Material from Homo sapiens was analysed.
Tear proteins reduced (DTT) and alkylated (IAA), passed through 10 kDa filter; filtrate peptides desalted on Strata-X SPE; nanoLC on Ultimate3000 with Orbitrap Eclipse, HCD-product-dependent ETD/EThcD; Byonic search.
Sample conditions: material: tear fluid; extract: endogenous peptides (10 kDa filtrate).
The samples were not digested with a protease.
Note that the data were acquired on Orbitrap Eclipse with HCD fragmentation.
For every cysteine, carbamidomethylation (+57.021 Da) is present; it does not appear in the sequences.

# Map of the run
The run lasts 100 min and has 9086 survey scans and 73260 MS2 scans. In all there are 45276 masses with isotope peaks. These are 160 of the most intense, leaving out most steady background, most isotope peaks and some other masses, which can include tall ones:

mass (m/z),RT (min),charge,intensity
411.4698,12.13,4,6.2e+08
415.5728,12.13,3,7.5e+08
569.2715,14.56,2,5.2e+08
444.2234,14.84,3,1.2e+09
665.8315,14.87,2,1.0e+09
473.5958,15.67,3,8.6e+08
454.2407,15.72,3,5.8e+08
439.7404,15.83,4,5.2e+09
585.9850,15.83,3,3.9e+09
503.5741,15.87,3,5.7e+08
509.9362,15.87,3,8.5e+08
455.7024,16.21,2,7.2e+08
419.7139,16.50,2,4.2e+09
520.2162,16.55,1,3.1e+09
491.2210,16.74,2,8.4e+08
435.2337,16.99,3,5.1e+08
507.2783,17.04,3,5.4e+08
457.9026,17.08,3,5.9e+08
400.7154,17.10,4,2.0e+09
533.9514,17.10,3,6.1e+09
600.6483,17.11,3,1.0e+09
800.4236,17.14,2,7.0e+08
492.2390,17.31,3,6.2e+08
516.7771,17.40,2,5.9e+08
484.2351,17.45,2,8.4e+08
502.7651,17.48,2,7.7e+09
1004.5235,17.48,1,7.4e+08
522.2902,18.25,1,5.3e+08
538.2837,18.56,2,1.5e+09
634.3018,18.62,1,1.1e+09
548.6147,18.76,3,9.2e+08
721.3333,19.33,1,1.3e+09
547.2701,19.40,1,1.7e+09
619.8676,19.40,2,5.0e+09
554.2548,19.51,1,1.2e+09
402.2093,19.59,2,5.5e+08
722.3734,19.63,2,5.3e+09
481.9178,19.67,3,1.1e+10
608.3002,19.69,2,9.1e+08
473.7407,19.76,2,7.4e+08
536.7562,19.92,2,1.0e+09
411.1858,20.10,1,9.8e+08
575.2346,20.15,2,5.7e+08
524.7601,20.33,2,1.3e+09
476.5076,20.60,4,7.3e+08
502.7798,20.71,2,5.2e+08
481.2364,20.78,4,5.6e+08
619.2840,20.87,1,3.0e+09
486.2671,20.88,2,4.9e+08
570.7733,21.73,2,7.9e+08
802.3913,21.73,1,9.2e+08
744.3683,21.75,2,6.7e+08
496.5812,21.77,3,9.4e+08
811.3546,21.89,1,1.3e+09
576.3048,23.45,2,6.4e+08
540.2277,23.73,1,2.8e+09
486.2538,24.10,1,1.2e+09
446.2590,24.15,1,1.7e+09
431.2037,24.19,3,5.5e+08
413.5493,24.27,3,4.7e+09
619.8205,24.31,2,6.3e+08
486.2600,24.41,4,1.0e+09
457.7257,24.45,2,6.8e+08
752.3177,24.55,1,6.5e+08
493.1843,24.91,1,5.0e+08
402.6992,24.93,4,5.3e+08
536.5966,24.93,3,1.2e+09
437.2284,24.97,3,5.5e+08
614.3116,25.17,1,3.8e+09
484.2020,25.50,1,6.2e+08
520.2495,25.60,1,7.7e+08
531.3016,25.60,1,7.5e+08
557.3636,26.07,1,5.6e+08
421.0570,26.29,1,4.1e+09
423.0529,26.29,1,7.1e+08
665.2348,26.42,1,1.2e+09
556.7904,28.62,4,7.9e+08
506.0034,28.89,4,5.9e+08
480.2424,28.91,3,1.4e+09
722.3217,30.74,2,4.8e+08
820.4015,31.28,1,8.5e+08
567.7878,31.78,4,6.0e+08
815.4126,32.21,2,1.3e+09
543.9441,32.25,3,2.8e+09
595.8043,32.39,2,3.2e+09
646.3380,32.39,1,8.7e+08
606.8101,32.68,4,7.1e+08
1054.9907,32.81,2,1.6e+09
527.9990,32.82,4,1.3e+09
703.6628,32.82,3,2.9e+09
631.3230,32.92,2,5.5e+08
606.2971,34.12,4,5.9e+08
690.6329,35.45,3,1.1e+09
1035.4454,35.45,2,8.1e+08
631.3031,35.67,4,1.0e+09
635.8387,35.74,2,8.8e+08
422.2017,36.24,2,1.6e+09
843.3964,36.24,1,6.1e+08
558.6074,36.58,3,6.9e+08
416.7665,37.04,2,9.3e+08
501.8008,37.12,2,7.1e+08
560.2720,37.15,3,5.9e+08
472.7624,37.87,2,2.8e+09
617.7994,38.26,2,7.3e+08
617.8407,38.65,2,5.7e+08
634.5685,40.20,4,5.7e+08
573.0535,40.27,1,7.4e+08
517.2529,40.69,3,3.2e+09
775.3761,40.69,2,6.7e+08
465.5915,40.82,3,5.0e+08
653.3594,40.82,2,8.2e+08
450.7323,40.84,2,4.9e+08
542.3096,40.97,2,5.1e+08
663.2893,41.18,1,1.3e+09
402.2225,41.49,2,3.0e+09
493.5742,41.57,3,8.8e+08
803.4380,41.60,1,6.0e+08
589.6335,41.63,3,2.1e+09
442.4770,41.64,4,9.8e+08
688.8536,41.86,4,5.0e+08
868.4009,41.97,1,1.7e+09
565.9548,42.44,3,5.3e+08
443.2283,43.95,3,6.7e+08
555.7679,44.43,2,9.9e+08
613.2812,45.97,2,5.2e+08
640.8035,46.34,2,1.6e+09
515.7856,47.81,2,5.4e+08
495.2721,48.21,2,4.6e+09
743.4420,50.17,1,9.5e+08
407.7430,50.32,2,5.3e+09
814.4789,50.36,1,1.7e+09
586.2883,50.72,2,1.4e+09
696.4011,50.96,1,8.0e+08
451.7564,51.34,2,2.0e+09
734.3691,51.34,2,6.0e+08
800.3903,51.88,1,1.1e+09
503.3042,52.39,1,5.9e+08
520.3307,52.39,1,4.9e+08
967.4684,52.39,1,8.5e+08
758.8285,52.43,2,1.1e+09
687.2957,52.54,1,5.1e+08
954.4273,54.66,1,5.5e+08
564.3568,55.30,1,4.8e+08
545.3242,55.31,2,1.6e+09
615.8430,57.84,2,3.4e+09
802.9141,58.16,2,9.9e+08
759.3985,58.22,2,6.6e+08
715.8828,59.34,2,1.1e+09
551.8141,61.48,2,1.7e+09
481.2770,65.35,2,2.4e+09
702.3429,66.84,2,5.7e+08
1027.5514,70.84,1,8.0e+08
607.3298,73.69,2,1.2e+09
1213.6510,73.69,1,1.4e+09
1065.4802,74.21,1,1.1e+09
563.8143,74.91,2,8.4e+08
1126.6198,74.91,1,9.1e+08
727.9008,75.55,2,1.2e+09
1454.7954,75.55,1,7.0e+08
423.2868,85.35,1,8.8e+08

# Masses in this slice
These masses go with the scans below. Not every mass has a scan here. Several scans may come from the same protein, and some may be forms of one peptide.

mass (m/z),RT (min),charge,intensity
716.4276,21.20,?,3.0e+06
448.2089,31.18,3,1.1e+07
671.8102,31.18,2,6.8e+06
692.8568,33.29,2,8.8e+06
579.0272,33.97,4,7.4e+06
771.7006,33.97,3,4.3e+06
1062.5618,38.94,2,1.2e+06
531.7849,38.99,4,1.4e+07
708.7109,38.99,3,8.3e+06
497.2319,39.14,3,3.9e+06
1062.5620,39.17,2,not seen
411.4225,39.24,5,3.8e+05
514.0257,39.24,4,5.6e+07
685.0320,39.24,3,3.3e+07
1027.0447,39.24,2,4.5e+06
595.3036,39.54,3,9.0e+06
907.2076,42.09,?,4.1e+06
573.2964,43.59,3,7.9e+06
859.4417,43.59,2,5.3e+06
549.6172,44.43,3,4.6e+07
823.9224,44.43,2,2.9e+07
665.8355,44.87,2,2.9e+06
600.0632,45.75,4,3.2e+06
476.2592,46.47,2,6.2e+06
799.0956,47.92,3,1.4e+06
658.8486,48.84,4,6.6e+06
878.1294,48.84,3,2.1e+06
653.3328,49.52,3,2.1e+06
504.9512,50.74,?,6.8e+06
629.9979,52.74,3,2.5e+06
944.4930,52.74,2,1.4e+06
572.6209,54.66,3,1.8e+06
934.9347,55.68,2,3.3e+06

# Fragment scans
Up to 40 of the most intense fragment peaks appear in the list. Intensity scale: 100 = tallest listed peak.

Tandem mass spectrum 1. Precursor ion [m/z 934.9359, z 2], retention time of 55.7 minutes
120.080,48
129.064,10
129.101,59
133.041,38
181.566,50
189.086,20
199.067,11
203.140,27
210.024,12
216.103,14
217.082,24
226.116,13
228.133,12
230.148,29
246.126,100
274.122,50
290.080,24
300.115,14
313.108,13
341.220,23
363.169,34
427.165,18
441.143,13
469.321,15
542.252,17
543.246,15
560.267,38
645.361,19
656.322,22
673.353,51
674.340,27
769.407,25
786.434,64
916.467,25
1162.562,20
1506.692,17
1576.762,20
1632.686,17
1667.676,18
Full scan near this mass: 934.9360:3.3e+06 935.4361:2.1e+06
Ions assigned:
* 203.140 = y2 +LA
* 363.169 = y3 +C
* 217.082 = b2 +SE
* 560.267 = b5 +TKN
* 673.353 = b6 +L
* 786.434 = b7 +L
* 1162.562 = b10 +FND
* 1506.692 = b13 +NTE
* 300.115 = b3-H2O
* 542.252 = b5-H2O
* 543.246 = b5-NH3
* 656.322 = b6-NH3
* 769.407 = b7-NH3
* 916.467 = b8-NH3
* 189.086 = a2
* 228.133 = int. NL
* 230.148 = int. TK
* 246.126 = int. CL-CO
* 274.122 = int. CL
* 290.080 = int. EC
* 341.220 = int. NLL
* 120.080 = F immonium
* 133.041 = C(cam) immonium
Top hit: SETKNLLFNDNTECLA
Conf.: probable
Protein: Lactotransferrin (LTF, P02788)

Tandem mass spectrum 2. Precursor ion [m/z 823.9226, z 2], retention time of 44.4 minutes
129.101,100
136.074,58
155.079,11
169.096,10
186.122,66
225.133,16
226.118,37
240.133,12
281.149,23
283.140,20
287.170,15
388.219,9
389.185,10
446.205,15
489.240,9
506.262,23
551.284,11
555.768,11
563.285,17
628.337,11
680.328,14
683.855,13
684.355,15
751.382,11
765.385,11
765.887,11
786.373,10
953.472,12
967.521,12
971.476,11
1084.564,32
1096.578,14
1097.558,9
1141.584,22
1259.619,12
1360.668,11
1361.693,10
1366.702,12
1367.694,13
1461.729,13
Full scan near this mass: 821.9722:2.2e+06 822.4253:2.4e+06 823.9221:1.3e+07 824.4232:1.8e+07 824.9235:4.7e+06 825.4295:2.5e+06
Ions assigned:
* 281.149 = y2 +YV
* 506.262 = y4 +PQ
* 563.285 = y5 +G
* 967.521 = y8 +KYL
* 1096.578 = y9 +E
* 1259.619 = y10 +Y
* 1360.668 = y11 +T
* 1461.729 = y12 +T
* 186.122 = b2 +GK
* 287.170 = b3 +T
* 388.219 = b4 +T
* 551.284 = b5 +Y
* 680.328 = b6 +E
* 971.476 = b8 +KY
* 1084.564 = b9 +L
* 1141.584 = b10 +G
* 1366.702 = b12 +PQ
* 683.855 = b12^2+
* 765.385 = b13^2+ +Y
* 489.240 = y4-NH3
* 169.096 = b2-NH3
* 953.472 = b8-H2O
* 155.079 = int. GP
* 226.118 = int. PQ
* 283.140 = int. GPQ
* 446.205 = int. GPQY
* 136.074 = Y immonium
* 684.355 = b12^2+ isotope
* 765.887 = b13^2+ isotope
* 1367.694 = b12 isotope
Top hit: GKTTYEKYLGPQYV
Conf.: confident
Protein: Lactotransferrin (LTF, P02788)

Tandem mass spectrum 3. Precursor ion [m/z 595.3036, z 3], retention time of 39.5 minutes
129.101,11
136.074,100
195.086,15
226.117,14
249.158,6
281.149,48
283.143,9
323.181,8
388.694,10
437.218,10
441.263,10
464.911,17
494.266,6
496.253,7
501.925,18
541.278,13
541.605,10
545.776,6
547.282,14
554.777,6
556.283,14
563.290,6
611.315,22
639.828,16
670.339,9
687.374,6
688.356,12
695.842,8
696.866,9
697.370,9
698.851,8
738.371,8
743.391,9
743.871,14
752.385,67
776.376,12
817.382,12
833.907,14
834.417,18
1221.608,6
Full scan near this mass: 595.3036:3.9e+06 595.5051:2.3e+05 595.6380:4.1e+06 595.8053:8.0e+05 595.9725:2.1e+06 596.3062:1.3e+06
Against scan 2, this peptide measures about 137.06 Da heavier. The peaks in common include scan 2's y2 and y5. Moved by the same mass, divided by the ion's charge: scan 2's b2 to 323.181 (b3 here), b6 to 817.382 (b7 here), b9 to 1221.608 (b10 here), b12^2+ to 752.385 (b13^2+ here), b13^2+ to 833.907 (b14^2+ here).
Ions assigned:
* 281.149 = y2 +YV
* 563.290 = y5 +GPQ
* 195.086 = b2 +HG
* 323.181 = b3 +K
* 817.382 = b7
* 554.777 = b9^2+ +KY
* 1221.608 = b10 +L
* 611.315 = b10^2+
* 639.828 = b11^2+ +G
* 688.356 = b12^2+ +P
* 752.385 = b13^2+ +Q
* 833.907 = b14^2+ +Y
* 670.339 = b6-H2O
* 545.776 = b9-H2O^2+
* 743.391 = b13-H2O^2+
* 743.871 = b13-NH3^2+
* 226.117 = int. PQ
* 136.074 = Y immonium
Top hit: HGKTTYEKYLGPQYV
Conf.: confident
Protein: Lactotransferrin (LTF, P02788)

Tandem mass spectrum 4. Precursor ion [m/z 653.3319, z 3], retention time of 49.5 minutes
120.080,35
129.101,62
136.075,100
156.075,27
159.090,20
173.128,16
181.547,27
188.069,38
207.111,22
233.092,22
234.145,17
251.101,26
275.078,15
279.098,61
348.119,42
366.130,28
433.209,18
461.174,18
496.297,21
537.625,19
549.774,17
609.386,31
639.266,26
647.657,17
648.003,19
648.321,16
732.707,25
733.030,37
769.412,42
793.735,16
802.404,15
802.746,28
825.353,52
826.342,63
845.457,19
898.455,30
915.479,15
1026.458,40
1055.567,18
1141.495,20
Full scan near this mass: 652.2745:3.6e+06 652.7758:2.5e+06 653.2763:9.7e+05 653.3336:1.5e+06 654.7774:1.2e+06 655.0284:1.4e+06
Ions assigned:
* 156.075 = y1 +H
* 496.297 = y4 +ARL
* 609.386 = y5 +L
* 769.412 = y6 +C
* 898.455 = y7 +E
* 845.457 = b7
* 647.657 = precursor-NH3^3+
* 120.080 = F immonium
Top hit: KNLLFNDNTECLARLH
Conf.: probable
Protein: Lactotransferrin (LTF, P02788)

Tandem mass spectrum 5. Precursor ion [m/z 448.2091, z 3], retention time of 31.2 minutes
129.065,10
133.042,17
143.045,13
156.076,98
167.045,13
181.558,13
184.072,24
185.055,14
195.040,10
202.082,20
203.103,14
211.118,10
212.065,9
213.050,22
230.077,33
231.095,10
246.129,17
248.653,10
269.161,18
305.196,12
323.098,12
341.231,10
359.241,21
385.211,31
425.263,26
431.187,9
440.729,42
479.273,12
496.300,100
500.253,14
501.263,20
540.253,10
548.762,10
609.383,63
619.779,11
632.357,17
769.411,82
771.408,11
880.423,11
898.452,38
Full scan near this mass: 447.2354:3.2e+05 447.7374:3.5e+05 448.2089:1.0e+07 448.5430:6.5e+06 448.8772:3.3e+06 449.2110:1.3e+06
Relative to scan 4, the neutral mass is about 615.37 Da lighter. Recurring here: scan 4's y1, y4, y5, y6 and y7.
Ions assigned:
* 156.076 = y1 +H
* 269.161 = y2 +L
* 425.263 = y3 +R
* 496.300 = y4 +A
* 248.653 = y4^2+
* 609.383 = y5 +L
* 305.196 = y5^2+
* 769.411 = y6 +C
* 385.211 = y6^2+
* 898.452 = y7 +E
* 500.253 = y8^2+ +T
* 230.077 = b2 +ND
* 479.273 = y4-NH3
* 440.729 = y7-H2O^2+
* 548.762 = y9-NH3^2+
* 212.065 = b2-H2O
* 213.050 = b2-NH3
* 202.082 = a2
* 341.231 = int. LAR
* 501.263 = int. CLAR
* 133.042 = C(cam) immonium
Top hit: NDNTECLARLH
Conf.: confident
Protein: Lactotransferrin (LTF, P02788)

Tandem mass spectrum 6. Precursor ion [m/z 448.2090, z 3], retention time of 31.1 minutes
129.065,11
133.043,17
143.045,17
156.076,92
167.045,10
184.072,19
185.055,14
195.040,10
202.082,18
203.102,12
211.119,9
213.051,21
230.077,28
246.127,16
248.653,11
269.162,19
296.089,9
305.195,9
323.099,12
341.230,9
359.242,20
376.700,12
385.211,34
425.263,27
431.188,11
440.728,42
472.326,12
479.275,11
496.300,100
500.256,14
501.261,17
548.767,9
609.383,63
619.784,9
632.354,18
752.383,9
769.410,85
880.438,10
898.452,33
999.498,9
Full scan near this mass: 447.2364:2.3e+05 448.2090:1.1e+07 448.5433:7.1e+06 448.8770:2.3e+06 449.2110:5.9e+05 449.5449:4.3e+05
Same precursor as scan 5 and at about the same time. Recurring here: that scan's y4, y4^2+, y5, y5^2+, y6, y6^2+, y7 and y8^2+.
Ions assigned:
* 156.076 = y1 +H
* 269.162 = y2 +L
* 425.263 = y3 +R
* 496.300 = y4 +A
* 248.653 = y4^2+
* 609.383 = y5 +L
* 305.195 = y5^2+
* 769.410 = y6 +C
* 385.211 = y6^2+
* 898.452 = y7 +E
* 999.498 = y8 +T
* 500.256 = y8^2+
* 230.077 = b2 +ND
* 479.275 = y4-NH3
* 752.383 = y6-NH3
* 376.700 = y6-NH3^2+
* 880.438 = y7-H2O
* 440.728 = y7-H2O^2+
* 548.767 = y9-NH3^2+
* 213.051 = b2-NH3
* 202.082 = a2
* 341.230 = int. LAR
* 501.261 = int. CLAR
* 133.043 = C(cam) immonium
Top hit: NDNTECLARLH
Conf.: confident
Protein: Lactotransferrin (LTF, P02788)

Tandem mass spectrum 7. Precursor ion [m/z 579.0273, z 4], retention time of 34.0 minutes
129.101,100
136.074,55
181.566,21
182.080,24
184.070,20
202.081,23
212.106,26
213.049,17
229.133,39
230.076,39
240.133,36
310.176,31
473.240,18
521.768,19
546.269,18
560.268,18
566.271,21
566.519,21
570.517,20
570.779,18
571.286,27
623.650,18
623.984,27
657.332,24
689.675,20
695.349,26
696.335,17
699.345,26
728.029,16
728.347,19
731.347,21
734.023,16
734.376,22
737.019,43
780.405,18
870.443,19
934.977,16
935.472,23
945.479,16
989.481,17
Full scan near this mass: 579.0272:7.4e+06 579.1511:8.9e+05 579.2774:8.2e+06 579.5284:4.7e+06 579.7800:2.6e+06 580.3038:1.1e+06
Ions assigned:
* 182.080 = y1 +Y
* 310.176 = y2 +K
* 989.481 = y8
* 870.443 = y14^2+
* 934.977 = y15^2+ +E
* 623.650 = y15^3+
* 657.332 = y16^3+ +T
* 695.349 = y17^3+ +N
* 230.076 = b2 +ND
* 571.286 = b15^3+
* 213.049 = b2-NH3
* 202.081 = a2
* 136.074 = Y immonium
* 623.984 = y15^3+ isotope
* 935.472 = y15^2+ isotope
Top hit: NDNTECLARLHGKTTYEKY
Conf.: probable
Protein: Lactotransferrin (LTF, P02788)

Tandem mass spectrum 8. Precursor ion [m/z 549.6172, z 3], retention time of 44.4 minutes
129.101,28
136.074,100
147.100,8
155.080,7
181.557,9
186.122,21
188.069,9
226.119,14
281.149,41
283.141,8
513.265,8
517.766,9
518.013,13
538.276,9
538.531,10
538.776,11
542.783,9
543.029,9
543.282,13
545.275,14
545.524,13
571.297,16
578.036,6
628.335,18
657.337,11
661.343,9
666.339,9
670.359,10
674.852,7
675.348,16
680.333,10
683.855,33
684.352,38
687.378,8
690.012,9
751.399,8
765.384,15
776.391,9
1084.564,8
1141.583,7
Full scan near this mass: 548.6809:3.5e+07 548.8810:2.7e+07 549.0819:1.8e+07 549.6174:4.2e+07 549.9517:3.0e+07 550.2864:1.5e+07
Same neutral mass as scan 2, at another charge and at about the same time. The peaks in common include that scan's b2, b6, b9, b10, b12^2+, b13^2+ and y2.
Ions assigned:
* 281.149 = y2 +YV
* 186.122 = b2 +GK
* 680.333 = b6
* 1084.564 = b9 +KYL
* 542.783 = b9^2+
* 1141.583 = b10 +G
* 571.297 = b10^2+
* 683.855 = b12^2+ +PQ
* 765.384 = b13^2+ +Y
* 674.852 = b12-H2O^2+
* 675.348 = b12-NH3^2+
* 155.080 = int. GP
* 226.119 = int. PQ
* 283.141 = int. GPQ
* 136.074 = Y immonium
* 684.352 = b12^2+ isotope
Top hit: GKTTYEKYLGPQYV
Conf.: probable
Protein: Lactotransferrin (LTF, P02788)

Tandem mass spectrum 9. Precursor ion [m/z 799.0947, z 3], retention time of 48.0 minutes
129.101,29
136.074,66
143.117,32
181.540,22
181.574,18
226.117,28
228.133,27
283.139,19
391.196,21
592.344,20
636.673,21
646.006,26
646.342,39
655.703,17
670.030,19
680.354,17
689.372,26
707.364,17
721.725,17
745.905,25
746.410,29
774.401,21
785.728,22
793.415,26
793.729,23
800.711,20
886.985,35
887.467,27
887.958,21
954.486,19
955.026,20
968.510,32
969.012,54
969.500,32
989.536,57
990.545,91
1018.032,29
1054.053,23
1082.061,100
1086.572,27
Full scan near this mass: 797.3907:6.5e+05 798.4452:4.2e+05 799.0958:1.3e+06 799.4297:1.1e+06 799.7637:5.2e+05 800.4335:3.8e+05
Ions assigned:
* 1086.572 = b9
* 689.372 = b11^2+ +KY
* 745.905 = b12^2+ +L
* 886.985 = b15^2+ +GPQ
* 968.510 = b16^2+ +Y
* 1018.032 = b17^2+ +V
* 1082.061 = b19^2+ +AG
* 887.467 = y9-H2O
* 680.354 = b11-H2O^2+
* 793.415 = precursor-NH3^3+
* 228.133 = int. VAG
* 283.139 = int. GPQ
* 391.196 = int. QYV
* 136.074 = Y immonium
* 746.410 = b12^2+ isotope
* 969.012 = b16^2+ isotope
Top hit: RLHGKTTYEKYLGPQYVAGIT
Conf.: probable
Protein: Lactotransferrin (LTF, P02788)

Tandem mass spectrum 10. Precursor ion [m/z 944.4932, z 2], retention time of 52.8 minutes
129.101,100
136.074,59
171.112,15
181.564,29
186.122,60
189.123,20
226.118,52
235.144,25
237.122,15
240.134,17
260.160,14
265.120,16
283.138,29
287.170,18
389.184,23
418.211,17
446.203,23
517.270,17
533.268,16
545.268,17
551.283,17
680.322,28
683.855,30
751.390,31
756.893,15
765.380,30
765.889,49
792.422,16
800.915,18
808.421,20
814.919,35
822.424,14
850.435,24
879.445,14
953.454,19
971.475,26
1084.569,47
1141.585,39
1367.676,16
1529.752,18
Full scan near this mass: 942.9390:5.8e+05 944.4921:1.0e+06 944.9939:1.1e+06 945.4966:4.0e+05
Against scan 2, the neutral mass is about 241.14 Da heavier. The peaks in common include that scan's b3, b5, b6, b8, b9, b10, b12^2+ and b13^2+.
Ions assigned:
* 189.123 = y2 +GI
* 260.160 = y3 +A
* 186.122 = b2 +GK
* 287.170 = b3 +T
* 551.283 = b5 +TY
* 680.322 = b6 +E
* 808.421 = b7 +K
* 971.475 = b8 +Y
* 1084.569 = b9 +L
* 1141.585 = b10 +G
* 683.855 = b12^2+ +PQ
* 1529.752 = b13 +Y
* 765.380 = b13^2+
* 814.919 = b14^2+ +V
* 850.435 = b15^2+ +A
* 171.112 = y2-H2O
* 792.422 = y14-H2O^2+
* 533.268 = b5-H2O
* 953.454 = b8-H2O
* 226.118 = int. PQ
* 237.122 = int. TY-CO
* 265.120 = int. TY
* 283.138 = int. GPQ
* 446.203 = int. GPQY
* 136.074 = Y immonium
Top hit: GKTTYEKYLGPQYVAGI
Conf.: confident
Protein: Lactotransferrin (LTF, P02788)

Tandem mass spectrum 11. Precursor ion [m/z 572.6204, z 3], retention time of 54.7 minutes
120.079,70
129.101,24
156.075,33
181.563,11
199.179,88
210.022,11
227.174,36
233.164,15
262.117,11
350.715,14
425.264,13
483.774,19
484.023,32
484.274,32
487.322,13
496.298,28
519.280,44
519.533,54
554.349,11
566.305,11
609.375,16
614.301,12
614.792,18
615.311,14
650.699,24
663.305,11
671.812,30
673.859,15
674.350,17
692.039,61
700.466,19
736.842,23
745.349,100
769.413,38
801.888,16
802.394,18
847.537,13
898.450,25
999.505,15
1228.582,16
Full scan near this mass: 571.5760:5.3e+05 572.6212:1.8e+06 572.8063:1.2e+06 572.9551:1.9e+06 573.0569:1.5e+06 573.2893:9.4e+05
Relative to scan 4, this peptide measures about 242.13 Da lighter. The peaks in common include scan 4's y1, y4, y5, y6 and y7.
Ions assigned:
* 156.075 = y1 +H
* 425.264 = y3 +RL
* 496.298 = y4 +A
* 609.375 = y5 +L
* 769.413 = y6 +C
* 898.450 = y7 +E
* 999.505 = y8 +T
* 1228.582 = y10 +DN
* 614.792 = y10^2+
* 671.812 = y11^2+ +N
* 745.349 = y12^2+ +F
* 801.888 = y13^2+ +L
* 227.174 = b2 +LL
* 663.305 = y11-NH3^2+
* 736.842 = y12-NH3^2+
* 199.179 = a2
* 262.117 = int. FN
* 120.079 = F immonium
* 802.394 = y13^2+ isotope
Top hit: LLFNDNTECLARLH
Conf.: confident
Protein: Lactotransferrin (LTF, P02788)

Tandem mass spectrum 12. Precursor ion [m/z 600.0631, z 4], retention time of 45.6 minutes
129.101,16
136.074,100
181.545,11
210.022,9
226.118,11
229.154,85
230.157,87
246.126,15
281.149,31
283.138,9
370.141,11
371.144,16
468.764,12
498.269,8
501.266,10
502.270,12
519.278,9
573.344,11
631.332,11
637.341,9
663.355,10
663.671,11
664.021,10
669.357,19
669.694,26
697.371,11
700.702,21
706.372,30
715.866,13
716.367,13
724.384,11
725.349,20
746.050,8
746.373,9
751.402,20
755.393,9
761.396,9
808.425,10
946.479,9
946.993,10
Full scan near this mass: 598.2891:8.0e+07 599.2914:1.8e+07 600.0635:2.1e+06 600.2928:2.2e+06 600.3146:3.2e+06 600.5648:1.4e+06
Against scan 3, the neutral mass is about 613.33 Da heavier. The peaks in common include scan 3's y2. Moved by the same mass, divided by the ion's charge: scan 3's b2 to 808.425 (b7 here), b11^2+ to 946.479 (b16^2+ here).
Ions assigned:
* 281.149 = y2 +YV
* 501.266 = b4
* 751.402 = b6 +LH
* 808.425 = b7 +G
* 468.764 = b8^2+ +K
* 519.278 = b9^2+ +T
* 715.866 = b12^2+ +TYE
* 946.479 = b16^2+
* 631.332 = b16^3+
* 663.671 = b17^3+ +P
* 706.372 = b18^3+ +Q
* 246.126 = a2
* 283.138 = int. GPQ
* 136.074 = Y immonium
* 716.367 = b12^2+ isotope
Top hit: CLARLHGKTTYEKYLGPQYV
Conf.: probable
Protein: Lactotransferrin (LTF, P02788)

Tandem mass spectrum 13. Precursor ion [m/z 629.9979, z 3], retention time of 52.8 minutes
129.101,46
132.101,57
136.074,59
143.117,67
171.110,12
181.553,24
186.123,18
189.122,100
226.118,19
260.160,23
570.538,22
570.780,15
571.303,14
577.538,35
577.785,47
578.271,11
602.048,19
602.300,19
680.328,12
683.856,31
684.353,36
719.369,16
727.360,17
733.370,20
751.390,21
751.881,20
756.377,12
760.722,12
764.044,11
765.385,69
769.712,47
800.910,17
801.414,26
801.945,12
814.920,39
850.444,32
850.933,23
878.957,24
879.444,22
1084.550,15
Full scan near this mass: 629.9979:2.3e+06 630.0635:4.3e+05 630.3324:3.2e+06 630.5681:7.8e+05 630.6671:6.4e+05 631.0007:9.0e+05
Same neutral mass as scan 10, at another charge and at about the same time. The peaks in common include scan 10's b6, b9, b12^2+, b13^2+, b14^2+, b15^2+, y2 and y3.
Ions assigned:
* 132.101 = y1 +I
* 189.122 = y2 +G
* 260.160 = y3 +A
* 801.414 = y14^2+
* 186.123 = b2 +GK
* 680.328 = b6
* 1084.550 = b9 +KYL
* 571.303 = b10^2+ +G
* 683.856 = b12^2+ +PQ
* 765.385 = b13^2+ +Y
* 814.920 = b14^2+ +V
* 850.444 = b15^2+ +A
* 878.957 = b16^2+ +G
* 756.377 = b13-H2O^2+
* 226.118 = int. PQ
* 136.074 = Y immonium
* 684.353 = b12^2+ isotope
Top hit: GKTTYEKYLGPQYVAGI
Conf.: confident
Protein: Lactotransferrin (LTF, P02788)

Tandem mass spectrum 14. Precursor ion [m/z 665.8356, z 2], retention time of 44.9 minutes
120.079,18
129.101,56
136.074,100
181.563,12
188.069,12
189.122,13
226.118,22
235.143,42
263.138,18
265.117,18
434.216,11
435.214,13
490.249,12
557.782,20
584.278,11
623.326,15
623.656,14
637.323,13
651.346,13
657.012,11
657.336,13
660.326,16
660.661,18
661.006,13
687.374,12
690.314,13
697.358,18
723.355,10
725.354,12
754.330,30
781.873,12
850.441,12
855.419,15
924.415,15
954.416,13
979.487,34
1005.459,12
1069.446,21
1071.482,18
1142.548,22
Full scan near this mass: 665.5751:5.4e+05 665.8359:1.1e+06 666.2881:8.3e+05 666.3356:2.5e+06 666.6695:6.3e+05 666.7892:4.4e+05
Ions assigned:
* 189.122 = y2 +VA
* 584.278 = b4
* 697.358 = b5 +L
* 979.487 = b8 +GPQ
* 490.249 = b8^2+
* 1142.548 = b9 +Y
* 265.117 = a2
* 657.336 = precursor-NH3^2+
* 136.074 = Y immonium
Top hit: YEKYLGPQYVA
Conf.: likely
Protein: Lactotransferrin (LTF, P02788), if the peptide is right

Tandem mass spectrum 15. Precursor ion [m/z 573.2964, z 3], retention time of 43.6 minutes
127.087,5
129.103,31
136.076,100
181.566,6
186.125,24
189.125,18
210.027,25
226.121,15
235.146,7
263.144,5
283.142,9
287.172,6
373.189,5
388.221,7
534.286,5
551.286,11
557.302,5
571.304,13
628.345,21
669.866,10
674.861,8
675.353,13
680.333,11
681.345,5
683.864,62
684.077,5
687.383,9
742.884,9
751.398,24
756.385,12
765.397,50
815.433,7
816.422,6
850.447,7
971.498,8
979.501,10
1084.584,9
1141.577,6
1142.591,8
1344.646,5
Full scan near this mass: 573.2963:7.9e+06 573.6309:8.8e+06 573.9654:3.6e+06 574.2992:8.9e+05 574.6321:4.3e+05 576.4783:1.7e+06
Relative to scan 2, the neutral mass is about 71.04 Da heavier. Recurring here: scan 2's b4, b5, b6, b8, b9, b10, b12^2+ and b13^2+.
Ions assigned:
* 189.125 = y2 +VA
* 186.125 = b2 +GK
* 287.172 = b3 +T
* 388.221 = b4 +T
* 551.286 = b5 +Y
* 680.333 = b6 +E
* 971.498 = b8 +KY
* 1084.584 = b9 +L
* 1141.577 = b10 +G
* 571.304 = b10^2+
* 683.864 = b12^2+ +PQ
* 765.397 = b13^2+ +Y
* 534.286 = b9-NH3^2+
* 674.861 = b12-H2O^2+
* 675.353 = b12-NH3^2+
* 756.385 = b13-H2O^2+
* 226.121 = int. PQ
* 235.146 = int. YV-CO
* 263.144 = int. YV
* 283.142 = int. GPQ
* 136.076 = Y immonium
Top hit: GKTTYEKYLGPQYVA
Conf.: confident
Protein: Lactotransferrin (LTF, P02788)

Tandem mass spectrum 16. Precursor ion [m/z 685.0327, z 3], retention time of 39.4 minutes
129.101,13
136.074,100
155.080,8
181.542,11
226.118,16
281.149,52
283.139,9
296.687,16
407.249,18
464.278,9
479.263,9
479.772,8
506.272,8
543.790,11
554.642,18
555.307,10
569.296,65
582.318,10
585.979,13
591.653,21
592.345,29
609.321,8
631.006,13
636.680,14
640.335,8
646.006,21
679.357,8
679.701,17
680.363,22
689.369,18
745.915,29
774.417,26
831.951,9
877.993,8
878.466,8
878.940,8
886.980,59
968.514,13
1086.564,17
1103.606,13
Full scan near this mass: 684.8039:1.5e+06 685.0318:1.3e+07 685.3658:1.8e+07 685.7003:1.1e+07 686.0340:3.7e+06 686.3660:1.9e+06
Compared with scan 3, the neutral mass is about 269.19 Da heavier. Shared peaks include scan 3's y2. Shifted by that mass, divided by the ion's charge: scan 3's b2 to 464.278 (b4 here), b7 to 1086.564 (b9 here), b9^2+ to 689.369 (b11^2+ here), b10^2+ to 745.915 (b12^2+ here), b11^2+ to 774.417 (b13^2+ here).
Ions assigned:
* 281.149 = y2 +YV
* 407.249 = b3 +RLH
* 464.278 = b4 +G
* 296.687 = b5^2+ +K
* 479.263 = b8^2+ +TTY
* 1086.564 = b9 +E
* 543.790 = b9^2+
* 689.369 = b11^2+ +KY
* 745.915 = b12^2+ +L
* 774.417 = b13^2+ +G
* 886.980 = b15^2+ +PQ
* 968.514 = b16^2+ +Y
* 680.363 = b11-H2O^2+
* 878.466 = b15-NH3^2+
* 679.357 = precursor-NH3^3+
* 155.080 = int. GP
* 226.118 = int. PQ
* 283.139 = int. GPQ
* 136.074 = Y immonium
Top hit: RLHGKTTYEKYLGPQYV
Conf.: confident
Protein: Lactotransferrin (LTF, P02788)

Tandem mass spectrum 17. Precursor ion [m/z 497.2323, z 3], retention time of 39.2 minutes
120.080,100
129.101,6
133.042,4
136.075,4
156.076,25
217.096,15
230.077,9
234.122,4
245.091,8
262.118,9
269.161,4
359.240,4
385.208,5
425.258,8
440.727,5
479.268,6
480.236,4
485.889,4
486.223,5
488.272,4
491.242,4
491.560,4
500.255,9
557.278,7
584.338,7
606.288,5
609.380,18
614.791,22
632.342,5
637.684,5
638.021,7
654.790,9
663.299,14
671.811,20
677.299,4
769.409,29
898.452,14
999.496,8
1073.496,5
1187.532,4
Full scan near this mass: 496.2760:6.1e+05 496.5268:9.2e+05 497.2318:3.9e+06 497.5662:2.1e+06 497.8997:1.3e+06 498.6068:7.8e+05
Relative to scan 5, the neutral mass is about 147.07 Da heavier. The peaks in common include that scan's y1, y2, y3, y5, y6, y6^2+, y7 and y8^2+.
Ions assigned:
* 156.076 = y1 +H
* 269.161 = y2 +L
* 425.258 = y3 +R
* 609.380 = y5 +LA
* 769.409 = y6 +C
* 385.208 = y6^2+
* 898.452 = y7 +E
* 999.496 = y8 +T
* 500.255 = y8^2+
* 557.278 = y9^2+ +N
* 614.791 = y10^2+ +D
* 671.811 = y11^2+ +N
* 262.118 = b2 +FN
* 479.268 = y4-NH3
* 440.727 = y7-H2O^2+
* 491.242 = y8-H2O^2+
* 663.299 = y11-NH3^2+
* 245.091 = b2-NH3
* 234.122 = a2
* 491.560 = precursor-NH3^3+
* 230.077 = int. ND
* 120.080 = F immonium
* 133.042 = C(cam) immonium
Top hit: FNDNTECLARLH
Conf.: confident
Protein: Lactotransferrin (LTF, P02788)

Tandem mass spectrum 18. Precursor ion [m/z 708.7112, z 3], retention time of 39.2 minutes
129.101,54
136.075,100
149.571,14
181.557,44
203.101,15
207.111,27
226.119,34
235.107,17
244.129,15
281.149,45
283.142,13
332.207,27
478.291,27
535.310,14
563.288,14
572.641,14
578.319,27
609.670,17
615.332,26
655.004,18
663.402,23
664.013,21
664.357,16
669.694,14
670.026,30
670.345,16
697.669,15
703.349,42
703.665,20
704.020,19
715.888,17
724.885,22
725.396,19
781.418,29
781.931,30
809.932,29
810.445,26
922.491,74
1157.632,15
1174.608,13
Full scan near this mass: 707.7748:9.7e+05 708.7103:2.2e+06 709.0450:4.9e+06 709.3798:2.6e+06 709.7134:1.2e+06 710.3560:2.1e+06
Relative to scan 16, the neutral mass is about 71.04 Da heavier. Recurring here: scan 16's y2. Shifted by that mass, divided by the ion's charge: scan 16's b3 to 478.291 (b4 here), b4 to 535.310 (b5 here), b5^2+ to 332.207 (b6^2+ here), b11^2+ to 724.885 (b12^2+ here), b12^2+ to 781.418 (b13^2+ here).
Ions assigned:
* 281.149 = y2 +YV
* 563.288 = y5 +GPQ
* 478.291 = b4
* 535.310 = b5 +G
* 663.402 = b6 +K
* 332.207 = b6^2+
* 724.885 = b12^2+
* 781.418 = b13^2+ +L
* 809.932 = b14^2+ +G
* 922.491 = b16^2+ +PQ
* 715.888 = b12-H2O^2+
* 283.142 = int. GPQ
* 136.075 = Y immonium
Top hit: ARLHGKTTYEKYLGPQYV
Conf.: probable
Protein: Lactotransferrin (LTF, P02788)

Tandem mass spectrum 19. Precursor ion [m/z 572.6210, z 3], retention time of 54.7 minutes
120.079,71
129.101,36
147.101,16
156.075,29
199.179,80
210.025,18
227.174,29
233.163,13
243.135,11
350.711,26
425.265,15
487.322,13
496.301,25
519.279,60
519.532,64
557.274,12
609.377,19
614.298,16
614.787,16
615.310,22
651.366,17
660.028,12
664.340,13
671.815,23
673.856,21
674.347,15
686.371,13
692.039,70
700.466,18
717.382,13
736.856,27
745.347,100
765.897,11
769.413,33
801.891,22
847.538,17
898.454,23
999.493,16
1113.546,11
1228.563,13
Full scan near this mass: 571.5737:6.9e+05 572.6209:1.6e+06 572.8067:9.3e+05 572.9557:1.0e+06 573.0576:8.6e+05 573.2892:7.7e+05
The same precursor as scan 11 and at about the same time. The peaks in common include scan 11's y6, y7, y8, y10, y10^2+, y11^2+, y12^2+ and y13^2+.
Ions assigned:
* 156.075 = y1 +H
* 425.265 = y3 +RL
* 496.301 = y4 +A
* 609.377 = y5 +L
* 769.413 = y6 +C
* 898.454 = y7 +E
* 999.493 = y8 +T
* 1113.546 = y9 +N
* 557.274 = y9^2+
* 1228.563 = y10 +D
* 614.787 = y10^2+
* 671.815 = y11^2+ +N
* 745.347 = y12^2+ +F
* 801.891 = y13^2+ +L
* 227.174 = b2 +LL
* 199.179 = a2
* 120.079 = F immonium
Top hit: LLFNDNTECLARLH
Conf.: confident
Protein: Lactotransferrin (LTF, P02788)

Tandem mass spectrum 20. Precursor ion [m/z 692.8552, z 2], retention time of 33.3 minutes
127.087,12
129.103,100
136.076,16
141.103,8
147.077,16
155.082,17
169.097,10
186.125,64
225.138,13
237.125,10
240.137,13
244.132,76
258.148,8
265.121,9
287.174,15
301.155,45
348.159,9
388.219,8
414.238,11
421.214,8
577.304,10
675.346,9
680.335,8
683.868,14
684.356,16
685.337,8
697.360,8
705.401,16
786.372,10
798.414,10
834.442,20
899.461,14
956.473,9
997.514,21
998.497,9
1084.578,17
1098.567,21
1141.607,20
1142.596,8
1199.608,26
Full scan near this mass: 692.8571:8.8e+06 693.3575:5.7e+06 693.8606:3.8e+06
Relative to scan 8, this peptide measures about 262.13 Da lighter. Shared peaks include that scan's b2, b6, b9 and b10.
Ions assigned:
* 147.077 = y1 +Q
* 244.132 = y2 +P
* 301.155 = y3 +G
* 414.238 = y4 +L
* 577.304 = y5 +Y
* 705.401 = y6 +K
* 834.442 = y7 +E
* 997.514 = y8 +Y
* 1098.567 = y9 +T
* 1199.608 = y10 +T
* 186.125 = b2 +GK
* 287.174 = b3 +T
* 388.219 = b4 +T
* 680.335 = b6 +YE
* 1084.578 = b9 +KYL
* 1141.607 = b10 +G
* 169.097 = b2-NH3
* 683.868 = precursor-H2O^2+
* 684.356 = precursor-NH3^2+
* 127.087 = int. GP-CO
* 155.082 = int. GP
* 237.125 = int. TY-CO
* 240.137 = int. EK-H2O
* 258.148 = int. EK
* 265.121 = int. TY
* 421.214 = int. YEK
* 136.076 = Y immonium
Top hit: GKTTYEKYLGPQ
Conf.: confident
Protein: Lactotransferrin (LTF, P02788)

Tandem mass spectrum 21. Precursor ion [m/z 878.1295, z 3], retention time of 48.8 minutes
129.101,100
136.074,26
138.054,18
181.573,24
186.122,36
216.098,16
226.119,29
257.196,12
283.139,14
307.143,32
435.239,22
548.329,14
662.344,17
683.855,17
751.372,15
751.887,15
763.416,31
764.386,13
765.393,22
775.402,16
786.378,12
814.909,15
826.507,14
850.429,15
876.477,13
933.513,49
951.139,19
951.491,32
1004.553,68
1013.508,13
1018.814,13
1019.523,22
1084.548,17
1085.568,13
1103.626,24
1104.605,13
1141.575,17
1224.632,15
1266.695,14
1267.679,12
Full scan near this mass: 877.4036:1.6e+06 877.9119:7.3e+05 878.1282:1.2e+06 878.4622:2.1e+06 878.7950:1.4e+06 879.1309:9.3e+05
Relative to scan 13, this peptide measures about 744.39 Da heavier. Recurring here: scan 13's b2, b9, b12^2+, b13^2+, b14^2+ and b15^2+. Moved by the same mass: that scan's y2 to 933.513 (y8 here), y3 to 1004.553 (y9 here).
Ions assigned:
* 307.143 = y2 +KC
* 435.239 = y3 +K
* 548.329 = y4 +L
* 763.416 = y6 +TN
* 933.513 = y8 +GI
* 1004.553 = y9 +A
* 1103.626 = y10 +V
* 1266.695 = y11 +Y
* 186.122 = b2 +GK
* 1084.548 = b9
* 1141.575 = b10 +G
* 683.855 = b12^2+ +PQ
* 765.393 = b13^2+ +Y
* 814.909 = b14^2+ +V
* 850.429 = b15^2+ +A
* 216.098 = int. TN
* 226.119 = int. PQ
* 257.196 = int. KK
* 283.139 = int. GPQ
* 136.074 = Y immonium
Top hit: GKTTYEKYLGPQYVAGITNLKKC
Conf.: confident
Protein: Lactotransferrin (LTF, P02788)

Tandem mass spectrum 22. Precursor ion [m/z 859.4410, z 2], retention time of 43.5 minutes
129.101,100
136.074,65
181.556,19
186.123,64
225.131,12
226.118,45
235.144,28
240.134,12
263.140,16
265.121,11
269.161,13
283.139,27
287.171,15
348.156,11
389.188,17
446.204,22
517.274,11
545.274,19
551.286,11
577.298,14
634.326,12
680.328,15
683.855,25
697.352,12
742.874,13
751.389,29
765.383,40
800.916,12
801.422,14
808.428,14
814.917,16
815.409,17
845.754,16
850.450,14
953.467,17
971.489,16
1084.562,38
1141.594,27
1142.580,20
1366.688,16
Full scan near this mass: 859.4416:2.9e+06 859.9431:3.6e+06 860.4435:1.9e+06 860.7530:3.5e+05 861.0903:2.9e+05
Same neutral mass as scan 15, at another charge and at about the same time. The peaks in common include that scan's b3, b5, b6, b8, b9, b10, b12^2+ and b13^2+.
Ions assigned:
* 577.298 = y5
* 634.326 = y6 +G
* 186.123 = b2 +GK
* 287.171 = b3 +T
* 551.286 = b5 +TY
* 680.328 = b6 +E
* 808.428 = b7 +K
* 971.489 = b8 +Y
* 1084.562 = b9 +L
* 1141.594 = b10 +G
* 1366.688 = b12 +PQ
* 683.855 = b12^2+
* 765.383 = b13^2+ +Y
* 814.917 = b14^2+ +V
* 269.161 = b3-H2O
* 953.467 = b8-H2O
* 850.450 = precursor-H2O^2+
* 226.118 = int. PQ
* 235.144 = int. YV-CO
* 263.140 = int. YV
* 265.121 = int. TY
* 283.139 = int. GPQ
* 446.204 = int. GPQY
* 136.074 = Y immonium
Top hit: GKTTYEKYLGPQYVA
Conf.: confident
Protein: Lactotransferrin (LTF, P02788)

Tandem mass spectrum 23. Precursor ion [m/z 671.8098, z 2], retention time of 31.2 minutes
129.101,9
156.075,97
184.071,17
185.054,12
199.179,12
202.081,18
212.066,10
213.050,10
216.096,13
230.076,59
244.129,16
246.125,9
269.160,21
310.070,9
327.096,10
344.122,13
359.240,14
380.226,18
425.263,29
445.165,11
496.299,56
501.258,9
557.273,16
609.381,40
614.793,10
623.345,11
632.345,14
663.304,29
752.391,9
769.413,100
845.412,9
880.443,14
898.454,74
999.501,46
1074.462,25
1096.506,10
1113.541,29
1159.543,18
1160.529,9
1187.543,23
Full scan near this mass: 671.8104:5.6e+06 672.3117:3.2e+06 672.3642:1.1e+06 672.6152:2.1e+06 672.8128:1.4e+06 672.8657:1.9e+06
Same neutral mass as scan 6, at another charge and at about the same time. The peaks in common include that scan's y1, y2, y3, y4, y5, y6, y7 and y8.
Ions assigned:
* 156.075 = y1 +H
* 269.160 = y2 +L
* 425.263 = y3 +R
* 496.299 = y4 +A
* 609.381 = y5 +L
* 769.413 = y6 +C
* 898.454 = y7 +E
* 999.501 = y8 +T
* 1113.541 = y9 +N
* 557.273 = y9^2+
* 614.793 = y10^2+ +D
* 230.076 = b2 +ND
* 344.122 = b3 +N
* 445.165 = b4 +T
* 1074.462 = b9
* 1187.543 = b10 +L
* 752.391 = y6-NH3
* 880.443 = y7-H2O
* 1096.506 = y9-NH3
* 212.066 = b2-H2O
* 213.050 = b2-NH3
* 327.096 = b3-NH3
* 202.081 = a2
* 1159.543 = a10
* 663.304 = precursor-NH3^2+
* 216.096 = int. NT
* 501.258 = int. CLAR
Top hit: NDNTECLARLH
Conf.: confident
Protein: Lactotransferrin (LTF, P02788)

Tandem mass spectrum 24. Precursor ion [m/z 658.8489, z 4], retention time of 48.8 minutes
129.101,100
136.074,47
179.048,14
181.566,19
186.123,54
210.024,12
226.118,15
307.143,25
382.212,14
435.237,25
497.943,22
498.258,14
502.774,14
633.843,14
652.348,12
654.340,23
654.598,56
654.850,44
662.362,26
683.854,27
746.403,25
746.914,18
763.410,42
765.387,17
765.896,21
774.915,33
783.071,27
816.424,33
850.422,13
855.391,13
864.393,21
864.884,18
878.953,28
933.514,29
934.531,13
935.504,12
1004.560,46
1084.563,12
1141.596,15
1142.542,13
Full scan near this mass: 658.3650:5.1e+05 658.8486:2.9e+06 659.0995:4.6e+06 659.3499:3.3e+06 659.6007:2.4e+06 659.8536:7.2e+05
Same neutral mass as scan 21, in a different charge state and at about the same time. Recurring here: scan 21's b12^2+, b13^2+, b15^2+, y2, y3, y6, y8 and y9.
Ions assigned:
* 179.048 = y1 +C
* 307.143 = y2 +K
* 435.237 = y3 +K
* 662.362 = y5 +NL
* 763.410 = y6 +T
* 382.212 = y6^2+
* 933.514 = y8 +GI
* 1004.560 = y9 +A
* 502.774 = y9^2+
* 633.843 = y11^2+ +YV
* 746.403 = y13^2+ +PQ
* 497.943 = y13^3+
* 774.915 = y14^2+ +G
* 816.424 = y21^3+
* 186.123 = b2 +GK
* 1084.563 = b9
* 1141.596 = b10 +G
* 683.854 = b12^2+ +PQ
* 765.387 = b13^2+ +Y
* 850.422 = b15^2+ +VA
* 878.953 = b16^2+ +G
* 935.504 = b17^2+ +I
* 765.896 = y14-H2O^2+
* 654.340 = precursor-H2O^4+
* 654.598 = precursor-NH3^4+
* 226.118 = int. PQ
* 136.074 = Y immonium
* 654.850 = precursor-NH3^4+ isotope
Top hit: GKTTYEKYLGPQYVAGITNLKKC
Conf.: confident
Protein: Lactotransferrin (LTF, P02788)

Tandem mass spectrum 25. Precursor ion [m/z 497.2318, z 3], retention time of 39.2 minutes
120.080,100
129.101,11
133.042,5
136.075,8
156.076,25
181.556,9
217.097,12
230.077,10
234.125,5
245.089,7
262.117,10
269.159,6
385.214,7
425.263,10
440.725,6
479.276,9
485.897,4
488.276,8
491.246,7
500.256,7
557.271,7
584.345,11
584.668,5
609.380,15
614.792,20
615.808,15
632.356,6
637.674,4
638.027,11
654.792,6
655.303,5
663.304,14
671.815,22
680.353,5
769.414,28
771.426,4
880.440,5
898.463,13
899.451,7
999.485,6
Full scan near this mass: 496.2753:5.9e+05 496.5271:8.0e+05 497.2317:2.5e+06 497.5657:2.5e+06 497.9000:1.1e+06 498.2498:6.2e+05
The same precursor as scan 17 and at about the same time. Shared peaks include that scan's y6, y6^2+, y7, y8, y8^2+, y9^2+, y10^2+ and y11^2+.
Ions assigned:
* 156.076 = y1 +H
* 269.159 = y2 +L
* 425.263 = y3 +R
* 609.380 = y5 +LA
* 769.414 = y6 +C
* 385.214 = y6^2+
* 898.463 = y7 +E
* 999.485 = y8 +T
* 500.256 = y8^2+
* 557.271 = y9^2+ +N
* 614.792 = y10^2+ +D
* 671.815 = y11^2+ +N
* 262.117 = b2 +FN
* 479.276 = y4-NH3
* 880.440 = y7-H2O
* 440.725 = y7-H2O^2+
* 491.246 = y8-H2O^2+
* 663.304 = y11-NH3^2+
* 245.089 = b2-NH3
* 234.125 = a2
* 230.077 = int. ND
* 120.080 = F immonium
* 133.042 = C(cam) immonium
Top hit: FNDNTECLARLH
Conf.: confident
Protein: Lactotransferrin (LTF, P02788)

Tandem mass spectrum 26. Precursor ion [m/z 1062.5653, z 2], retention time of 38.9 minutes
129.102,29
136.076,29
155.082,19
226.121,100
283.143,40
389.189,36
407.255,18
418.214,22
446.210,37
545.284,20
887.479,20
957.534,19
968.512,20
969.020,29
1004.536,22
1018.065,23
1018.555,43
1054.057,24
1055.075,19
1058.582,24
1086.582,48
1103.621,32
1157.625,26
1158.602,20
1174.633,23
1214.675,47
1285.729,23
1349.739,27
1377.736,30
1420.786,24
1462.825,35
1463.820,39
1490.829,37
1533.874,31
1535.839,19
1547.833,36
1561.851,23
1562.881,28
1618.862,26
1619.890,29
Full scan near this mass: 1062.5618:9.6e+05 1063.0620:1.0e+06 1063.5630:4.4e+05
Compared with scan 16, the neutral mass is about 71.04 Da heavier. Shared peaks include that scan's b3, b9 and b16^2+.
Ions assigned:
* 407.255 = b3 +RLH
* 957.534 = b8
* 1086.582 = b9 +E
* 1214.675 = b10 +K
* 1377.736 = b11 +Y
* 1490.829 = b12 +L
* 1547.833 = b13 +G
* 968.512 = b16^2+ +PQY
* 1018.065 = b17^2+ +V
* 1058.582 = a9
* 1349.739 = a11
* 1462.825 = a12
* 1054.057 = precursor-NH3^2+
* 283.143 = int. GPQ
* 446.210 = int. GPQY
* 136.076 = Y immonium
* 969.020 = b16^2+ isotope
* 1463.820 = a12 isotope
Top hit: RLHGKTTYEKYLGPQYVA
Conf.: probable
Protein: Lactotransferrin (LTF, P02788)

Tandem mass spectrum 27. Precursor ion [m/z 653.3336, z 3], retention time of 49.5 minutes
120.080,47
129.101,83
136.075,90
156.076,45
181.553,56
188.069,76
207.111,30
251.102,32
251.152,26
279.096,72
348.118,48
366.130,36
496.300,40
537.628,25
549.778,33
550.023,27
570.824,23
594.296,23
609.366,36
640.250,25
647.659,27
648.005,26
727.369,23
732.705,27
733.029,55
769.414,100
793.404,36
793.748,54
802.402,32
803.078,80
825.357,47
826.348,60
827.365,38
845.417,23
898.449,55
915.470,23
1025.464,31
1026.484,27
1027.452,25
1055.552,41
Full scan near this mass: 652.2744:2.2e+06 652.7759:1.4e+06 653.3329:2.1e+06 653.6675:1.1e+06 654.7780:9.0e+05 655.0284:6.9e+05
Same precursor as scan 4 and at about the same time. The peaks in common include that scan's y1, y4, y6 and y7.
Ions assigned:
* 156.076 = y1 +H
* 496.300 = y4 +ARL
* 769.414 = y6 +CL
* 898.449 = y7 +E
* 915.470 = y15^2+
* 845.417 = b14^2+
* 647.659 = precursor-NH3^3+
* 120.080 = F immonium
Top hit: KNLLFNDNTECLARLH
Conf.: probable
Protein: Lactotransferrin (LTF, P02788)

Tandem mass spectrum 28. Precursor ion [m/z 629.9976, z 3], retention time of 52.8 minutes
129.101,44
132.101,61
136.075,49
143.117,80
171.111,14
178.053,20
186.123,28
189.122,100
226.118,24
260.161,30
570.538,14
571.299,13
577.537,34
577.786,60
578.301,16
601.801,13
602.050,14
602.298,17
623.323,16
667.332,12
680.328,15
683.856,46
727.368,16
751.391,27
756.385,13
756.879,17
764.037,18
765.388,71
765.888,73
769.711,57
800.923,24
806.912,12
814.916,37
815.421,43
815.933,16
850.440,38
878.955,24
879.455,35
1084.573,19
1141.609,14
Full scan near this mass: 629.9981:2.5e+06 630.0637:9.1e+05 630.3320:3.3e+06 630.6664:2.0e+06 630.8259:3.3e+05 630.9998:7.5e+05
Same neutral mass as scan 10, at another charge and at about the same time. The peaks in common include scan 10's b9, b10, b12^2+, b13^2+, b14^2+, b15^2+, y2 and y3.
Ions assigned:
* 132.101 = y1 +I
* 189.122 = y2 +G
* 260.161 = y3 +A
* 186.123 = b2 +GK
* 680.328 = b6
* 1084.573 = b9 +KYL
* 1141.609 = b10 +G
* 571.299 = b10^2+
* 683.856 = b12^2+ +PQ
* 765.388 = b13^2+ +Y
* 814.916 = b14^2+ +V
* 850.440 = b15^2+ +A
* 878.955 = b16^2+ +G
* 171.111 = y2-H2O
* 756.385 = b13-H2O^2+
* 756.879 = b13-NH3^2+
* 226.118 = int. PQ
* 136.075 = Y immonium
* 765.888 = b13^2+ isotope
* 815.421 = b14^2+ isotope
* 879.455 = b16^2+ isotope
Top hit: GKTTYEKYLGPQYVAGI
Conf.: confident
Protein: Lactotransferrin (LTF, P02788)

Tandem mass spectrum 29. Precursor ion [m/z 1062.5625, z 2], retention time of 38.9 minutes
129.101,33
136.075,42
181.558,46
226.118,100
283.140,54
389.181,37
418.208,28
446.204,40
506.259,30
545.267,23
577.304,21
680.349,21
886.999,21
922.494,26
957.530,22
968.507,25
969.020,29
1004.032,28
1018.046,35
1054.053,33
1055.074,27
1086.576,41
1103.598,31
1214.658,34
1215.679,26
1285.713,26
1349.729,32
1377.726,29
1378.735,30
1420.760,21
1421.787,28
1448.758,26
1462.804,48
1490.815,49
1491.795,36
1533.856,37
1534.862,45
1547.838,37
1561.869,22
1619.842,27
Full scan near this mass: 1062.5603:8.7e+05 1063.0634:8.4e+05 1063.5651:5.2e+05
The same precursor as scan 26 and at about the same time. The peaks in common include scan 26's b8, b9, b10, b11, b12, b13, b16^2+ and b17^2+.
Ions assigned:
* 577.304 = y5
* 957.530 = b8
* 1086.576 = b9 +E
* 1214.658 = b10 +K
* 1377.726 = b11 +Y
* 1490.815 = b12 +L
* 1547.838 = b13 +G
* 968.507 = b16^2+ +PQY
* 1018.046 = b17^2+ +V
* 1349.729 = a11
* 1054.053 = precursor-NH3^2+
* 283.140 = int. GPQ
* 389.181 = int. PQY
* 446.204 = int. GPQY
* 136.075 = Y immonium
* 1378.735 = b11 isotope
Top hit: RLHGKTTYEKYLGPQYVA
Conf.: probable
Protein: Lactotransferrin (LTF, P02788)

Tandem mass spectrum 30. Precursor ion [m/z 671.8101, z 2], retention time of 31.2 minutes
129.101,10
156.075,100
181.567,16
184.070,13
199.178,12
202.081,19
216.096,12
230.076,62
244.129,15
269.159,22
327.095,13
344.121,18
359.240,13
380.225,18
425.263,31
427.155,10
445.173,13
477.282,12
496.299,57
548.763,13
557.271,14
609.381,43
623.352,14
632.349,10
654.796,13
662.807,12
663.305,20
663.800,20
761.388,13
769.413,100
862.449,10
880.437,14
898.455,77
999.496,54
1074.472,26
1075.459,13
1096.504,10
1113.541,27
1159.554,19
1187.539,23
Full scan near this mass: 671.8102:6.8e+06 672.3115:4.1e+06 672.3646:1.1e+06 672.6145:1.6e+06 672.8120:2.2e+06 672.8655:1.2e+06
Same neutral mass as scan 5, in a different charge state and at about the same time. Shared peaks include scan 5's b2, y1, y2, y3, y4, y5, y6 and y7.
Ions assigned:
* 156.075 = y1 +H
* 269.159 = y2 +L
* 425.263 = y3 +R
* 496.299 = y4 +A
* 609.381 = y5 +L
* 769.413 = y6 +C
* 898.455 = y7 +E
* 999.496 = y8 +T
* 1113.541 = y9 +N
* 557.271 = y9^2+
* 230.076 = b2 +ND
* 344.121 = b3 +N
* 445.173 = b4 +T
* 1074.472 = b9
* 1187.539 = b10 +L
* 880.437 = y7-H2O
* 1096.504 = y9-NH3
* 548.763 = y9-NH3^2+
* 327.095 = b3-NH3
* 427.155 = b4-H2O
* 202.081 = a2
* 1159.554 = a10
* 662.807 = precursor-H2O^2+
* 663.305 = precursor-NH3^2+
* 216.096 = int. NT
Top hit: NDNTECLARLH
Conf.: confident
Protein: Lactotransferrin (LTF, P02788)

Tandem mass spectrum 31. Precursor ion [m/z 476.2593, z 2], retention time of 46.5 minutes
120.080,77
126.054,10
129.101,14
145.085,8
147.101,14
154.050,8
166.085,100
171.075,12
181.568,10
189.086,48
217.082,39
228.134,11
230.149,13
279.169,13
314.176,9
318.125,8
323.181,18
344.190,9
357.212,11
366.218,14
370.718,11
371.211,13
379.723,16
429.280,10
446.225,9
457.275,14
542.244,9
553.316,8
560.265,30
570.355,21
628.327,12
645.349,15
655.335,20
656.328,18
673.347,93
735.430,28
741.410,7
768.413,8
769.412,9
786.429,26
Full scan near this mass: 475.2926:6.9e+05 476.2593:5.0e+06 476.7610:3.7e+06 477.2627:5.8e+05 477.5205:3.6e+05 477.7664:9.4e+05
Compared with scan 1, this peptide measures about 917.35 Da lighter. Shared peaks include scan 1's b2, b5, b6 and b7.
Ions assigned:
* 166.085 = y1 +F
* 279.169 = y2 +L
* 735.430 = y6
* 217.082 = b2 +SE
* 318.125 = b3 +T
* 446.225 = b4 +K
* 560.265 = b5 +N
* 673.347 = b6 +L
* 786.429 = b7 +L
* 655.335 = b6-H2O
* 656.328 = b6-NH3
* 768.413 = b7-H2O
* 769.412 = b7-NH3
* 189.086 = a2
* 228.134 = int. NL
* 230.149 = int. TK
* 344.190 = int. TKN
* 457.275 = int. TKNL
* 120.080 = F immonium
Top hit: SETKNLLF
Conf.: confident
Protein: Lactotransferrin (LTF, P02788)

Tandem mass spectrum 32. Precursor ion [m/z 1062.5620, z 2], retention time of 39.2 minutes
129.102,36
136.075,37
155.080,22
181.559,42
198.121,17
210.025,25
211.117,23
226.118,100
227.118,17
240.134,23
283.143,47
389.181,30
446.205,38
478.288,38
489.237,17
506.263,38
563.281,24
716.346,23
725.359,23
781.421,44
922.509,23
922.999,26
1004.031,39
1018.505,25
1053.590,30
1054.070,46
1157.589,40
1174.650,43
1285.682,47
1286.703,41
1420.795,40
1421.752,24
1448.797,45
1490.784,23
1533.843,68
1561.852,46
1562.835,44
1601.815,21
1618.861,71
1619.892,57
Same neutral mass as scan 18, at another charge and at about the same time. Shared peaks include that scan's b4, b13^2+, b16^2+ and y5.
Ions assigned:
* 506.263 = y4
* 563.281 = y5 +G
* 478.288 = b4
* 1157.589 = b10
* 1285.682 = b11 +K
* 1561.852 = b13 +YL
* 781.421 = b13^2+
* 1618.861 = b14 +G
* 922.509 = b16^2+ +PQ
* 1004.031 = b17^2+ +Y
* 489.237 = y4-NH3
* 211.117 = b2-NH3
* 1601.815 = b14-NH3
* 1533.843 = a13
* 1054.070 = precursor-NH3^2+
* 389.181 = int. PQY
* 446.205 = int. GPQY
* 136.075 = Y immonium
Top hit: ARLHGKTTYEKYLGPQYV
Conf.: probable
Protein: Lactotransferrin (LTF, P02788)

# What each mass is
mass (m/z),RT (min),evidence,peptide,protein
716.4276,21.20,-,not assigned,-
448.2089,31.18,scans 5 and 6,NDNTECLARLH,LTF
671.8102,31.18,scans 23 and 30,NDNTECLARLH,LTF
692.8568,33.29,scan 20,GKTTYEKYLGPQ,LTF
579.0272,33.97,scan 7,NDNTECLARLHGKTTYEKY,LTF
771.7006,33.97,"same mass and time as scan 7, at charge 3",NDNTECLARLHGKTTYEKY,LTF
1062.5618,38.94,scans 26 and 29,RLHGKTTYEKYLGPQYVA,LTF
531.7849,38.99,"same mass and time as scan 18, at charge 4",ARLHGKTTYEKYLGPQYV,LTF
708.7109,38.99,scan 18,ARLHGKTTYEKYLGPQYV,LTF
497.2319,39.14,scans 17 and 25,FNDNTECLARLH,LTF
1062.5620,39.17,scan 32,ARLHGKTTYEKYLGPQYV,LTF
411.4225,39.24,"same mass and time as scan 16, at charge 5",RLHGKTTYEKYLGPQYV,LTF
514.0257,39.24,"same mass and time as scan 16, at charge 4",RLHGKTTYEKYLGPQYV,LTF
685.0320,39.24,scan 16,RLHGKTTYEKYLGPQYV,LTF
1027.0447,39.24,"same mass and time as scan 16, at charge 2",RLHGKTTYEKYLGPQYV,LTF
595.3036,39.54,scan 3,HGKTTYEKYLGPQYV,LTF
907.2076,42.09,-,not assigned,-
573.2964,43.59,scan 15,GKTTYEKYLGPQYVA,LTF
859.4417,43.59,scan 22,GKTTYEKYLGPQYVA,LTF
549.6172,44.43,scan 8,GKTTYEKYLGPQYV,LTF
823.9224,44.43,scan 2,GKTTYEKYLGPQYV,LTF
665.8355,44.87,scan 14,YEKYLGPQYVA (uncertain),"LTF, if the peptide is right"
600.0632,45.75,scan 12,CLARLHGKTTYEKYLGPQYV,LTF
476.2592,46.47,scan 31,SETKNLLF,LTF
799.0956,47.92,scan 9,RLHGKTTYEKYLGPQYVAGIT,LTF
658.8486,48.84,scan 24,GKTTYEKYLGPQYVAGITNLKKC,LTF
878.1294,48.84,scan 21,GKTTYEKYLGPQYVAGITNLKKC,LTF
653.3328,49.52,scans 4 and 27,KNLLFNDNTECLARLH,LTF
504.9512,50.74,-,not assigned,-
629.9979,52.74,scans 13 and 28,GKTTYEKYLGPQYVAGI,LTF
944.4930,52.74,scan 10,GKTTYEKYLGPQYVAGI,LTF
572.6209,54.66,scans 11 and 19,LLFNDNTECLARLH,LTF
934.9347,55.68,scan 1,SETKNLLFNDNTECLA,LTF

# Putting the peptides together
- Scans 1, 2, 3, 4, 5, 6, 7, 8, 9, 10, 11, 12, 13, 15, 16, 17, 18, 19, 20, 21, 22, 23, 24, 25, 26, 27, 28, 29, 30, 31 and 32: 18 peptides of Lactotransferrin (LTF, P02788). These scans cover residues 655-696 of its 710 residues. Scan 14 may belong here too.